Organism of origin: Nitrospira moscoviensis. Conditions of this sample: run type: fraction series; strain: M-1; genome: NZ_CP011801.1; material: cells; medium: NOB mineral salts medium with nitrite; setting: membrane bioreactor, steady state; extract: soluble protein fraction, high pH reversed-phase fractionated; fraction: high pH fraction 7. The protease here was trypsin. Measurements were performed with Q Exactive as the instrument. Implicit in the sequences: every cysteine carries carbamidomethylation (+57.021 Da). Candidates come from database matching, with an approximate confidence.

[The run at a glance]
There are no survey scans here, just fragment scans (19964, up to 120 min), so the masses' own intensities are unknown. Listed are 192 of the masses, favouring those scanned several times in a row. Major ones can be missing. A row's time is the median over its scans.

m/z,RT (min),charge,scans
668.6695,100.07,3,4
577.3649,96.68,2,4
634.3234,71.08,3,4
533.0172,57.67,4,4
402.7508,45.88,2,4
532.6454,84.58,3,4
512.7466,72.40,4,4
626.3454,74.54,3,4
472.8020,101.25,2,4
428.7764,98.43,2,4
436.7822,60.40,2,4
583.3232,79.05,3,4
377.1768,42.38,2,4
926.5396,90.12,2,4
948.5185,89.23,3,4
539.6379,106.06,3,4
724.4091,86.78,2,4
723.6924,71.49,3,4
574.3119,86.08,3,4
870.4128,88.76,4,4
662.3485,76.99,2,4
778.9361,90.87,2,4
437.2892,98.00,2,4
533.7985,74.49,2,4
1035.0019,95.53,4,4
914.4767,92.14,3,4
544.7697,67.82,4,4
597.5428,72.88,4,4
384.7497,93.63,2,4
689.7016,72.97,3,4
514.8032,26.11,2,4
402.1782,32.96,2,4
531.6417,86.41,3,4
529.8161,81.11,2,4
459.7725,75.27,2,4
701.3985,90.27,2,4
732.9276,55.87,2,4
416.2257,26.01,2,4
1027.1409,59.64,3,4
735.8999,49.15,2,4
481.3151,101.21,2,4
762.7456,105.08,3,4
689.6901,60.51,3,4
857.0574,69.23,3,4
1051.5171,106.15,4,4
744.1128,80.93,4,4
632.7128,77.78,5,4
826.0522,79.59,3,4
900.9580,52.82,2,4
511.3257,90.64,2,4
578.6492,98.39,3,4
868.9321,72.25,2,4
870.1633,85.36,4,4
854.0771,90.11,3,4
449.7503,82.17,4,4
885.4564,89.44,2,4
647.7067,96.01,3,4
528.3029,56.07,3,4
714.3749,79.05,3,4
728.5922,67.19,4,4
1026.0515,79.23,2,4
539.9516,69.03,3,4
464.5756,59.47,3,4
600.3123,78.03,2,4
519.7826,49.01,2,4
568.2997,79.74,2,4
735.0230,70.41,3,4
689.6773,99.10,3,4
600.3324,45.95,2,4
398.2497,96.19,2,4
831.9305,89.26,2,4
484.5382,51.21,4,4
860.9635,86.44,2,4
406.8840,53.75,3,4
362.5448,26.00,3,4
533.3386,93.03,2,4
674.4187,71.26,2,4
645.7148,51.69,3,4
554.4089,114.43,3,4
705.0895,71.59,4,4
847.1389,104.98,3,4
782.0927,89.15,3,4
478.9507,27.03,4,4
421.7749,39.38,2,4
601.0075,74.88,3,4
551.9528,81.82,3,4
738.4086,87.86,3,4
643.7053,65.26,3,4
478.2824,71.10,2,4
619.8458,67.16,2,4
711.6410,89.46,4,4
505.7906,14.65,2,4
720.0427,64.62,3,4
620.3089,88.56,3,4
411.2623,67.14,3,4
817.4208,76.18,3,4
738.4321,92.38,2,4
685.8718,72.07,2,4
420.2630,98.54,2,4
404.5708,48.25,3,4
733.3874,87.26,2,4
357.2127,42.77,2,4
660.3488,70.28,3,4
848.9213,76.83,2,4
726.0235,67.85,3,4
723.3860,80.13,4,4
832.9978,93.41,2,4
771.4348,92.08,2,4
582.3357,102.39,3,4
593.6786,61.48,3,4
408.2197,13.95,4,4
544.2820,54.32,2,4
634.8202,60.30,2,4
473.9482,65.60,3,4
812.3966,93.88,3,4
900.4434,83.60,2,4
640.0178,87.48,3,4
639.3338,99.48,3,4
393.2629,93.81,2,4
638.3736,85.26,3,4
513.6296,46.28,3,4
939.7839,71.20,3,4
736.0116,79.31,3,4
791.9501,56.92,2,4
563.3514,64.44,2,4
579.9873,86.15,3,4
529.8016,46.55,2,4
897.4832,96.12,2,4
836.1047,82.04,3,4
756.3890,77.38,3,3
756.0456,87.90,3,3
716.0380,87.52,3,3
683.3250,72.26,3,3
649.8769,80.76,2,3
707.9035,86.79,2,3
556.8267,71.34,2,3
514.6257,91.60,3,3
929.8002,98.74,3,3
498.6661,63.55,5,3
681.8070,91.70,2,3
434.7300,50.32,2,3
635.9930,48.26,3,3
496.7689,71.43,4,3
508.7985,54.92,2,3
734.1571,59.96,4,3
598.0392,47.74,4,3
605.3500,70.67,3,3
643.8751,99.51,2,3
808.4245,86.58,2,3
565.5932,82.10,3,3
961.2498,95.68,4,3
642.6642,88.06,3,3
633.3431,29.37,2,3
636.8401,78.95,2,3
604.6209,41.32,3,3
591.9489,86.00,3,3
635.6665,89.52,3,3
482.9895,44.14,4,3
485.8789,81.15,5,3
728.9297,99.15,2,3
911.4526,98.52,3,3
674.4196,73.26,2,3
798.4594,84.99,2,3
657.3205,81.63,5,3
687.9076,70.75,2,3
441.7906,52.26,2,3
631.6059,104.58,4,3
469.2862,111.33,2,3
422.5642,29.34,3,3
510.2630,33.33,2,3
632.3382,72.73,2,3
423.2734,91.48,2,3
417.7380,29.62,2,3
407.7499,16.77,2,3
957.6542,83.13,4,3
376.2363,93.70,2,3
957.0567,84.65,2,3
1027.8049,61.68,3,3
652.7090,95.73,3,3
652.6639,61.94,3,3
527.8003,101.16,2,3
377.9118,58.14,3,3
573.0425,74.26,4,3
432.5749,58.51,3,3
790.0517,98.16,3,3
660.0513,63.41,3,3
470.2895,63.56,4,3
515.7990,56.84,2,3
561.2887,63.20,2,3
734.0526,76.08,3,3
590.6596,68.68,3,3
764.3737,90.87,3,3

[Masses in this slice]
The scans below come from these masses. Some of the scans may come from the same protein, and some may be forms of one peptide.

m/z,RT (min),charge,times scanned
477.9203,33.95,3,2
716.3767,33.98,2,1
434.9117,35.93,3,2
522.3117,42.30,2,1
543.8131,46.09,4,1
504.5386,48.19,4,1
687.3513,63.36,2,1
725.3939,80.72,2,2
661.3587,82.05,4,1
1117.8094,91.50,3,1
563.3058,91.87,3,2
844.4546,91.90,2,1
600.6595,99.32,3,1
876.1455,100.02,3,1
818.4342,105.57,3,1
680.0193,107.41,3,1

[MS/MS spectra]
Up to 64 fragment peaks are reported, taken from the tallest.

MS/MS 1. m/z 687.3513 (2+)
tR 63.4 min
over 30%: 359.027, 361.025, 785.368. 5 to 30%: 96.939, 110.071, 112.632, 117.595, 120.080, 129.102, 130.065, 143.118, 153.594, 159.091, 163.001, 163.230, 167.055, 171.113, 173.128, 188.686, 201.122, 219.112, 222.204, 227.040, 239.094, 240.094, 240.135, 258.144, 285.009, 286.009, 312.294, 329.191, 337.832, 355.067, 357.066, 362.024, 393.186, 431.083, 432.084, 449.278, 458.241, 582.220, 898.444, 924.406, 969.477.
Assignments:
m/z 329.191: y3 +PGR
m/z 785.368: y8
m/z 393.186: y8^2
m/z 898.444: y9 +L
m/z 969.477: y10 +A
m/z 171.113: b2 +GL
m/z 258.144: b3 +S
m/z 240.135: b3-H2O
m/z 458.241: b5-H2O
m/z 143.118: a2
m/z 120.080: imm F
Possible peptides: {"GLSFALPAGCAPGR": "90%"}

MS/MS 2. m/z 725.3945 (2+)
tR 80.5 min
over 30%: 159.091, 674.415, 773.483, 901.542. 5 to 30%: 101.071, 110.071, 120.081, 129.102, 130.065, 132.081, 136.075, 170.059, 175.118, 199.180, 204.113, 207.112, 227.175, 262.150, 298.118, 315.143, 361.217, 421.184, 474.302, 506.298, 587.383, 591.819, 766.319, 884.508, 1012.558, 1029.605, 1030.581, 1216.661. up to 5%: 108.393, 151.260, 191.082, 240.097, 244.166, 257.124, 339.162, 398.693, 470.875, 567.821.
Assignments:
m/z 175.118: y1 +R
m/z 262.150: y2 +S
m/z 361.217: y3 +V
m/z 474.302: y4 +L
m/z 587.383: y5 +L
m/z 674.415: y6 +S
m/z 773.483: y7 +V
m/z 901.542: y8 +Q
m/z 1029.605: y9 +Q
m/z 421.184: b3 +AYW
m/z 884.508: y8-NH3
m/z 506.298: y9-H2O^2
m/z 207.112: a2
m/z 199.180: int. LL-CO
m/z 227.175: int. LL
m/z 257.124: int. QQ
m/z 315.143: int. WQ
m/z 101.071: imm Q
m/z 136.075: imm Y
m/z 159.091: imm W
Possible peptides: {"AYWQQVSLLVSR": "99%"}

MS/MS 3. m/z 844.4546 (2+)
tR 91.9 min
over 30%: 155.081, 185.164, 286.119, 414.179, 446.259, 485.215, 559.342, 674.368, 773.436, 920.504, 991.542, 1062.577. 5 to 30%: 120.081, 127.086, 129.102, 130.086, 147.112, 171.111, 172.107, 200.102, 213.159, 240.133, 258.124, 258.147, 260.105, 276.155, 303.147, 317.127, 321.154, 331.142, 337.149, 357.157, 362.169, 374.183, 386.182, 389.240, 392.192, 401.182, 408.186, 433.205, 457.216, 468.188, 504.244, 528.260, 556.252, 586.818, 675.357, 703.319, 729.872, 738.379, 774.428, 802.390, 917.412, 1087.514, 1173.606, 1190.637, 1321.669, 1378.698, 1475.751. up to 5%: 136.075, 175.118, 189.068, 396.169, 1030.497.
Assignments:
m/z 147.112: y1 +K
m/z 276.155: y2 +E
m/z 389.240: y3 +L
m/z 446.259: y4 +G
m/z 559.342: y5 +I
m/z 674.368: y6 +D
m/z 773.436: y7 +V
m/z 920.504: y8 +F
m/z 991.542: y9 +A
m/z 1062.577: y10 +A
m/z 1190.637: y11 +Q
m/z 1321.669: y12 +M
m/z 1378.698: y13 +G
m/z 1475.751: y14 +P
m/z 738.379: y14^2
m/z 213.159: b2 +VL
m/z 129.102: y1-H2O
m/z 130.086: y1-NH3
m/z 258.147: y2-H2O
m/z 1173.606: y11-NH3
m/z 586.818: y11-H2O^2
m/z 729.872: y14-NH3^2
m/z 185.164: a2
m/z 127.086: int. PG-CO
m/z 155.081: int. PG
m/z 171.111: int. IG
m/z 172.107: int. QA-CO
m/z 189.068: int. GM
m/z 200.102: int. QA
m/z 260.105: int. MQ
m/z 286.119: int. PGM
m/z 317.127: int. GMQ
m/z 331.142: int. MQA
m/z 362.169: int. FVD
m/z 414.179: int. PGMQ
m/z 433.205: int. AFVD
m/z 485.215: int. PGMQA
m/z 556.252: int. PGMQAA
m/z 120.081: imm F
Possible peptides: {"VLPGMQAAFVDIGLEK": "99%"}

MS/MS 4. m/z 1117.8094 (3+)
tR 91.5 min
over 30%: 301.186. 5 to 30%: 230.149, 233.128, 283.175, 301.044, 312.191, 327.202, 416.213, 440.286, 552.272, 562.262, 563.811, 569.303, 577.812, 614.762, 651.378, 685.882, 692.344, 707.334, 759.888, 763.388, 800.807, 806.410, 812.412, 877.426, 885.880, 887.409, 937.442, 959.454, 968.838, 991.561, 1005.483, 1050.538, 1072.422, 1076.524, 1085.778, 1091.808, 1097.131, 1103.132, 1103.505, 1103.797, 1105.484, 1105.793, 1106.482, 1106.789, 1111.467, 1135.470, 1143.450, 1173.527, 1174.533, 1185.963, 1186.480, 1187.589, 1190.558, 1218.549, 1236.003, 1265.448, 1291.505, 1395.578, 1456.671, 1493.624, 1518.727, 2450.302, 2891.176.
Assignments: no assignments
Possible peptides: unknown
Seems to contain ions of: LPTKPNPSGVYIMFEGTPYAHLMVYQDPGK/3 at m/z 1117.55, with y3 301.186, b3 312.191, y4 416.213, b4 440.286, b6 651.378, y6 707.334, y7 806.410, y8 937.442, b10 991.561, y10 1187.589

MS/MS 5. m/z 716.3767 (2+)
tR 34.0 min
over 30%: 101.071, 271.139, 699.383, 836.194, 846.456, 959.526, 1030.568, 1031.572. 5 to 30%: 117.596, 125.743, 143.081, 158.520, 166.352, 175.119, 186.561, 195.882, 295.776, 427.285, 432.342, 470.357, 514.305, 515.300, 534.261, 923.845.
Assignments:
m/z 175.119: y1 +R
m/z 514.305: y4 +PNK
m/z 699.383: y6 +GQ
m/z 846.456: y7 +F
m/z 959.526: y8 +L
m/z 1030.568: y9 +A
m/z 143.081: b2 +AA
m/z 271.139: b3 +Q
m/z 101.071: imm Q
Possible peptides: {"AAQMALFGQPNKR": "99%"}

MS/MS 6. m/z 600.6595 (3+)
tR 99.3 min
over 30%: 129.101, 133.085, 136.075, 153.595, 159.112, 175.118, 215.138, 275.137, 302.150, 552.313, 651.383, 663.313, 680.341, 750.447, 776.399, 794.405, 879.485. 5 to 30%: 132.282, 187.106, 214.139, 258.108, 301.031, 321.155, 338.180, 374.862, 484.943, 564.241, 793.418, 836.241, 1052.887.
Assignments:
m/z 175.118: y1 +R
m/z 338.180: y2 +Y
m/z 552.313: y4 +TL
m/z 651.383: y5 +V
m/z 750.447: y6 +V
m/z 879.485: y7 +E
m/z 680.341: b6
m/z 793.418: b7 +I
m/z 321.155: y2-NH3
m/z 564.241: b5-NH3
m/z 663.313: b6-NH3
m/z 776.399: b7-NH3
m/z 215.138: int. TL
m/z 258.108: int. QE
m/z 136.075: imm Y
Possible peptides: {"QSLHDVIQEVVTLYR": "99%"}

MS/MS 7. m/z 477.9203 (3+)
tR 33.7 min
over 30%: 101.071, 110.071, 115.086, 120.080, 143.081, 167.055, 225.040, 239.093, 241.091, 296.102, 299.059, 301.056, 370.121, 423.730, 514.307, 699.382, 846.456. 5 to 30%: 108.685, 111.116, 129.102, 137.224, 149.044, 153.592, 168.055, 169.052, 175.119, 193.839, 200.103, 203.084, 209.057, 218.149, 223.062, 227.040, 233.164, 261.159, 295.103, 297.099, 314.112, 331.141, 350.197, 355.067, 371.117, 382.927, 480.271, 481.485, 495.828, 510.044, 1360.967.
Same neutral mass as scan 5, in a different charge state and at about the same time. Recurring here: scan 5's b2, y1, y4, y6 and y7.
Assignments:
m/z 175.119: y1 +R
m/z 514.307: y4 +PNK
m/z 699.382: y6 +GQ
m/z 350.197: y6^2
m/z 846.456: y7 +F
m/z 423.730: y7^2
m/z 480.271: y8^2 +L
m/z 143.081: b2 +AA
m/z 115.086: a2
m/z 331.141: int. AQM
m/z 101.071: imm Q
m/z 120.080: imm F
Possible peptides: {"AAQMALFGQPNKR": "99%"}

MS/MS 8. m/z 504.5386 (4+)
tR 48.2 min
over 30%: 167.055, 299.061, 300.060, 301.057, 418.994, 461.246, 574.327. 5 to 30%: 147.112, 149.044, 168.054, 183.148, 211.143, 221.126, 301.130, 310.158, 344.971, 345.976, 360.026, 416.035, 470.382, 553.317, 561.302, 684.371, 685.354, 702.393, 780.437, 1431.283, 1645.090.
Assignments:
m/z 461.246: y4
m/z 574.327: y5 +L
m/z 702.393: y6 +Q
m/z 684.371: y6-H2O
m/z 685.354: y6-NH3
Possible peptides: {"VAHEIKNPLTPIQLSAQR": "60%", "another sequence or form": "40%"}

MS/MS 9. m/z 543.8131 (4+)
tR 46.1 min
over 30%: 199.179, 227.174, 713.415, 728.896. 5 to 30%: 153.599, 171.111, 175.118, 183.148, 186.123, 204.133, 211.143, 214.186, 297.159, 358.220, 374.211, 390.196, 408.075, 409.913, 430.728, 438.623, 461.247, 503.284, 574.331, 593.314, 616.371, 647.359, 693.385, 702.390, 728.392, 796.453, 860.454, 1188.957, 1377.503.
Assignments:
m/z 175.118: y1 +R
m/z 374.211: y3 +AQ
m/z 461.247: y4 +S
m/z 574.331: y5 +L
m/z 702.390: y6 +Q
m/z 593.314: b5
m/z 297.159: b5^2
Possible peptides: {"RVAHEIKNPLTPIQLSAQR picked at isotope +1": "85%", "another sequence or form": "15%"}

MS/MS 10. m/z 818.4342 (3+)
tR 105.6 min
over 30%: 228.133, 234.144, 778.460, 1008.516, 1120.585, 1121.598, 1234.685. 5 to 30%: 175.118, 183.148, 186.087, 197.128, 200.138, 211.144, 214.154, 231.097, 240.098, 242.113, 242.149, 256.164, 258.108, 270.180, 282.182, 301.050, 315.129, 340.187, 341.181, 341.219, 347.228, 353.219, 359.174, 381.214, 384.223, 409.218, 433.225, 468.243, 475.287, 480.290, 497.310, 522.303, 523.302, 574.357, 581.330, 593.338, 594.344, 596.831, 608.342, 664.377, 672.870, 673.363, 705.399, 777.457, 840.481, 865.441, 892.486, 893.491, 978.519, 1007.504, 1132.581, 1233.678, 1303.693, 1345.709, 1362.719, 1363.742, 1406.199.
Assignments:
m/z 234.144: y2 +SK
m/z 347.228: y3 +I
m/z 475.287: y4 +Q
m/z 574.357: y5 +V
m/z 705.399: y6 +M
m/z 608.342: b6
m/z 865.441: b8 +EQ
m/z 433.225: b8^2
m/z 978.519: b9 +L
m/z 596.831: b11^2 +LT
m/z 1303.693: b12-H2O
m/z 242.113: a3
m/z 315.129: int. EGQ
m/z 340.187: int. PIE
m/z 341.219: int. VQI
m/z 359.174: int. MVQ
m/z 384.223: int. SAKP
m/z 468.243: int. PIEQ
m/z 581.330: int. PIEQL
Possible peptides: {"[Gln->pyro-Glu]-QSAKPIEQLLTEGQELMVQISK": "99%"}

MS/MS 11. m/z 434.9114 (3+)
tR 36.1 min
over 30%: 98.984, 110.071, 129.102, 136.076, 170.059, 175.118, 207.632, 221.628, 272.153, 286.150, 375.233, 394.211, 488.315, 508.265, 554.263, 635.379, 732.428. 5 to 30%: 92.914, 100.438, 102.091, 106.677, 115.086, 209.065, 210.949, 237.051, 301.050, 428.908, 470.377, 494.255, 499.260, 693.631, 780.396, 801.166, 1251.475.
Assignments:
m/z 175.118: y1 +R
m/z 375.233: y3 +SL
m/z 488.315: y4 +L
m/z 635.379: y5 +F
m/z 732.428: y6 +P
m/z 221.628: b3^2 +RRE
m/z 286.150: b4^2 +E
m/z 508.265: b8^2
m/z 554.263: b4-NH3
m/z 499.260: b8-H2O^2
m/z 428.908: precursor-H2O^3
Possible peptides: {"RREEPFLSLR": "99%"}

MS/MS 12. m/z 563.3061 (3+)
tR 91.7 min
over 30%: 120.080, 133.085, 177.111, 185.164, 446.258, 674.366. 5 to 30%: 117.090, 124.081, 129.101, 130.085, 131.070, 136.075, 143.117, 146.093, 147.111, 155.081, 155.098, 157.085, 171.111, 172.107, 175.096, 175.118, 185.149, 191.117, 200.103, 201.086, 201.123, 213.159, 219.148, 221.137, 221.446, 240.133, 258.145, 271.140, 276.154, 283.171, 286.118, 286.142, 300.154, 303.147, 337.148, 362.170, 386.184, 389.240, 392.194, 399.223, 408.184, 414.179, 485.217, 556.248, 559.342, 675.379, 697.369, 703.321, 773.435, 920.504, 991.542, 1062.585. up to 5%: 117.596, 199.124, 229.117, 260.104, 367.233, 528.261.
Same neutral mass as scan 3, at another charge and at about the same time. The peaks in common include scan 3's y3, y4, y5, y6, y7, y8, y9 and y10.
Assignments:
m/z 147.111: y1 +K
m/z 276.154: y2 +E
m/z 389.240: y3 +L
m/z 446.258: y4 +G
m/z 559.342: y5 +I
m/z 674.366: y6 +D
m/z 773.435: y7 +V
m/z 920.504: y8 +F
m/z 991.542: y9 +A
m/z 1062.585: y10 +A
m/z 213.159: b2 +VL
m/z 367.233: b4 +PG
m/z 697.369: b7 +MQA
m/z 129.101: y1-H2O
m/z 130.085: y1-NH3
m/z 258.145: y2-H2O
m/z 185.164: a2
m/z 143.117: int. IG-CO
m/z 155.081: int. PG
m/z 171.111: int. IG
m/z 172.107: int. QA-CO
m/z 200.103: int. QA
m/z 201.123: int. DI-CO
m/z 229.117: int. DI
m/z 260.104: int. MQ
m/z 271.140: int. QAA
m/z 286.118: int. PGM
m/z 300.154: int. GLE
m/z 362.170: int. FVD
m/z 399.223: int. DIGL
m/z 414.179: int. PGMQ
m/z 485.217: int. PGMQA
m/z 556.248: int. PGMQAA
m/z 120.080: imm F
Possible peptides: {"VLPGMQAAFVDIGLEK": "99%"}

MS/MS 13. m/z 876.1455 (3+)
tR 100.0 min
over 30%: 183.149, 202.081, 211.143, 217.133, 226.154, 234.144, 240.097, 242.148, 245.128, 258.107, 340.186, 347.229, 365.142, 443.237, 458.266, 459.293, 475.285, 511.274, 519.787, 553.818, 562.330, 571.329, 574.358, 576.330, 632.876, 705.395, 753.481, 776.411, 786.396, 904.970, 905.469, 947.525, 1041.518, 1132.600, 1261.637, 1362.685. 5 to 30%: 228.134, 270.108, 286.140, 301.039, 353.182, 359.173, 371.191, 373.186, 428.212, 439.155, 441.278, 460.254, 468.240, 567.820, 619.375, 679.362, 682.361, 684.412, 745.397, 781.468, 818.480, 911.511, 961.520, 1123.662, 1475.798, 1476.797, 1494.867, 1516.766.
Against scan 10, the neutral mass is about 173.13 Da heavier. Recurring here: that scan's y2, y3, y4, y5 and y6. Moved by the same mass, divided by the ion's charge: that scan's b6 to 781.468 (b7 here), b8^2 to 519.787 (b9^2 here).
Assignments:
m/z 234.144: y2 +SK
m/z 347.229: y3 +I
m/z 475.285: y4 +Q
m/z 574.358: y5 +V
m/z 705.395: y6 +M
m/z 818.480: y7 +L
m/z 947.525: y8 +E
m/z 1132.600: y10 +GQ
m/z 1261.637: y11 +E
m/z 1362.685: y12 +T
m/z 1475.798: y13 +L
m/z 443.237: b4
m/z 571.329: b5 +K
m/z 781.468: b7 +PI
m/z 519.787: b9^2 +EQ
m/z 576.330: b10^2 +L
m/z 632.876: b11^2 +L
m/z 904.970: b16^2
m/z 961.520: b17^2 +L
m/z 458.266: y4-NH3
m/z 511.274: b9-NH3^2
m/z 567.820: b10-NH3^2
m/z 1476.797: b13-H2O
m/z 183.149: int. PI-CO
m/z 211.143: int. PI
m/z 226.154: int. KP
m/z 228.134: int. VQ
m/z 240.097: int. EQ-H2O
m/z 242.148: int. QL
m/z 258.107: int. EQ
m/z 340.186: int. PIE
m/z 353.182: int. IEQ-H2O
m/z 359.173: int. MVQ
m/z 371.191: int. IEQ
m/z 428.212: int. GQEL
m/z 905.469: b16^2 iso1
Possible peptides: {"RQSAKPIEQLLTEGQELMVQISK": "99%"}

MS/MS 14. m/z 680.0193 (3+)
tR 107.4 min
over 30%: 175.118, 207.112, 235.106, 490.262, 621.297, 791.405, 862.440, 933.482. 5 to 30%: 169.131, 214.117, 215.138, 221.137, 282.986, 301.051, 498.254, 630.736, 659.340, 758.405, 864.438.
Assignments:
m/z 175.118: y1 +R
m/z 490.262: y4 +SID
m/z 621.297: y5 +M
m/z 791.405: y7 +GL
m/z 862.440: y8 +A
m/z 933.482: y9 +A
m/z 235.106: b2 +AY
m/z 659.340: b6-H2O
m/z 758.405: b7-H2O
m/z 207.112: a2
m/z 215.138: int. TI
Possible peptides: {"AYIETVVDTIAAGLMSIDR": "90%"}

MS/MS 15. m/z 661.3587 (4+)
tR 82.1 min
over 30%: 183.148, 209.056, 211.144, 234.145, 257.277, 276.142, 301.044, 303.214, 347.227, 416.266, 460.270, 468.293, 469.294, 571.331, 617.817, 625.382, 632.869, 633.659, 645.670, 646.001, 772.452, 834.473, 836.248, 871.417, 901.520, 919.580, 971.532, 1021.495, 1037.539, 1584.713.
Relative to scan 13, this peptide measures about 15.99 Da heavier. Recurring here: scan 13's b5, b11^2, y2 and y3. Shifted by that mass: that scan's y7 to 834.473.
Assignments:
m/z 234.145: y2 +SK
m/z 347.227: y3 +I
m/z 834.473: y7
m/z 571.331: b5
m/z 632.869: b11^2
Possible peptides: {"RQSAKPIEQLLTEGQELM[Oxidation]VQISK": "60%", "another sequence or form": "40%"}

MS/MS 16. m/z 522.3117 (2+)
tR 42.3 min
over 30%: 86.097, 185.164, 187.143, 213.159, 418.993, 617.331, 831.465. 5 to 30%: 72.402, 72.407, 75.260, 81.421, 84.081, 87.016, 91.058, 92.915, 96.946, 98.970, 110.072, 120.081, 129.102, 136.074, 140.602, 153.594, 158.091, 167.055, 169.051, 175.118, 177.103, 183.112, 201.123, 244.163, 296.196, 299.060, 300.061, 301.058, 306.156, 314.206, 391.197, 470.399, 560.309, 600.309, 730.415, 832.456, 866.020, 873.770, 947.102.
Assignments:
m/z 175.118: y1 +R
m/z 560.309: y5
m/z 617.331: y6 +G
m/z 730.415: y7 +I
m/z 831.465: y8 +T
m/z 213.159: b2 +LV
m/z 314.206: b3 +T
m/z 158.091: y1-NH3
m/z 600.309: y6-NH3
m/z 296.196: b3-H2O
m/z 185.164: a2
m/z 183.112: int. VT-H2O
m/z 201.123: int. VT
m/z 86.097: imm L/I
Possible peptides: {"LVTIGLNASR": "99%"}

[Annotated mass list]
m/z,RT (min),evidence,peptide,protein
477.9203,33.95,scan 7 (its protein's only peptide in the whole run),AAQMALFGQPNKR,top6B (rests on one peptide)
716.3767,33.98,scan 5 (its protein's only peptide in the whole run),AAQMALFGQPNKR,top6B (rests on one peptide)
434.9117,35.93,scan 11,RREEPFLSLR,YokE-like PH domain-containing protein (A0A0K2G9U2)
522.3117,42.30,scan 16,LVTIGLNASR,histidine kinase (A0A0K2G9B4)
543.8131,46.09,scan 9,RVAHEIKNPLTPIQLSAQR picked at isotope +1,histidine kinase (A0A0K2G9B4)
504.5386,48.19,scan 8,VAHEIKNPLTPIQLSAQR (uncertain),"histidine kinase (A0A0K2G9B4), if the peptide is right"
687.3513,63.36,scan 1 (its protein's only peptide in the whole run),GLSFALPAGCAPGR,aglA (rests on one peptide)
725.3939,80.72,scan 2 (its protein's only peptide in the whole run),AYWQQVSLLVSR,TonB C-terminal domain-containing protein (A0A0K2GJ92) (rests on one peptide)
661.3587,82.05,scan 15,RQSAKPIEQLLTEGQELM[Oxidation]VQISK (uncertain),"rng, if the peptide is right"
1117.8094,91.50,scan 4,unknown,-
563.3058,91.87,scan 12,VLPGMQAAFVDIGLEK,rng
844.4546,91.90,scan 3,VLPGMQAAFVDIGLEK,rng
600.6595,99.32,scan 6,QSLHDVIQEVVTLYR,histidine kinase (A0A0K2G9B4)
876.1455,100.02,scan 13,RQSAKPIEQLLTEGQELMVQISK,rng
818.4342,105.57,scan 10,[Gln->pyro-Glu]-QSAKPIEQLLTEGQELMVQISK,rng
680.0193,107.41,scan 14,AYIETVVDTIAAGLMSIDR,histidine kinase (A0A0K2G9B4)

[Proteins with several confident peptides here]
- Scans 3, 10, 12 and 13: 3 peptides of Ribonuclease G (rng, A0A0K2G8M1). These scans cover residues 49-64 and 100-122 of its 502 residues. Scan 15 may belong here too.
- Scans 6, 9, 14 and 16: 4 peptides of histidine kinase (NITMOv2_1112, A0A0K2G9B4). These scans cover residues 430-448, 514-523, 559-577 and 628-642 of its 769 residues. Scan 8 may belong here too.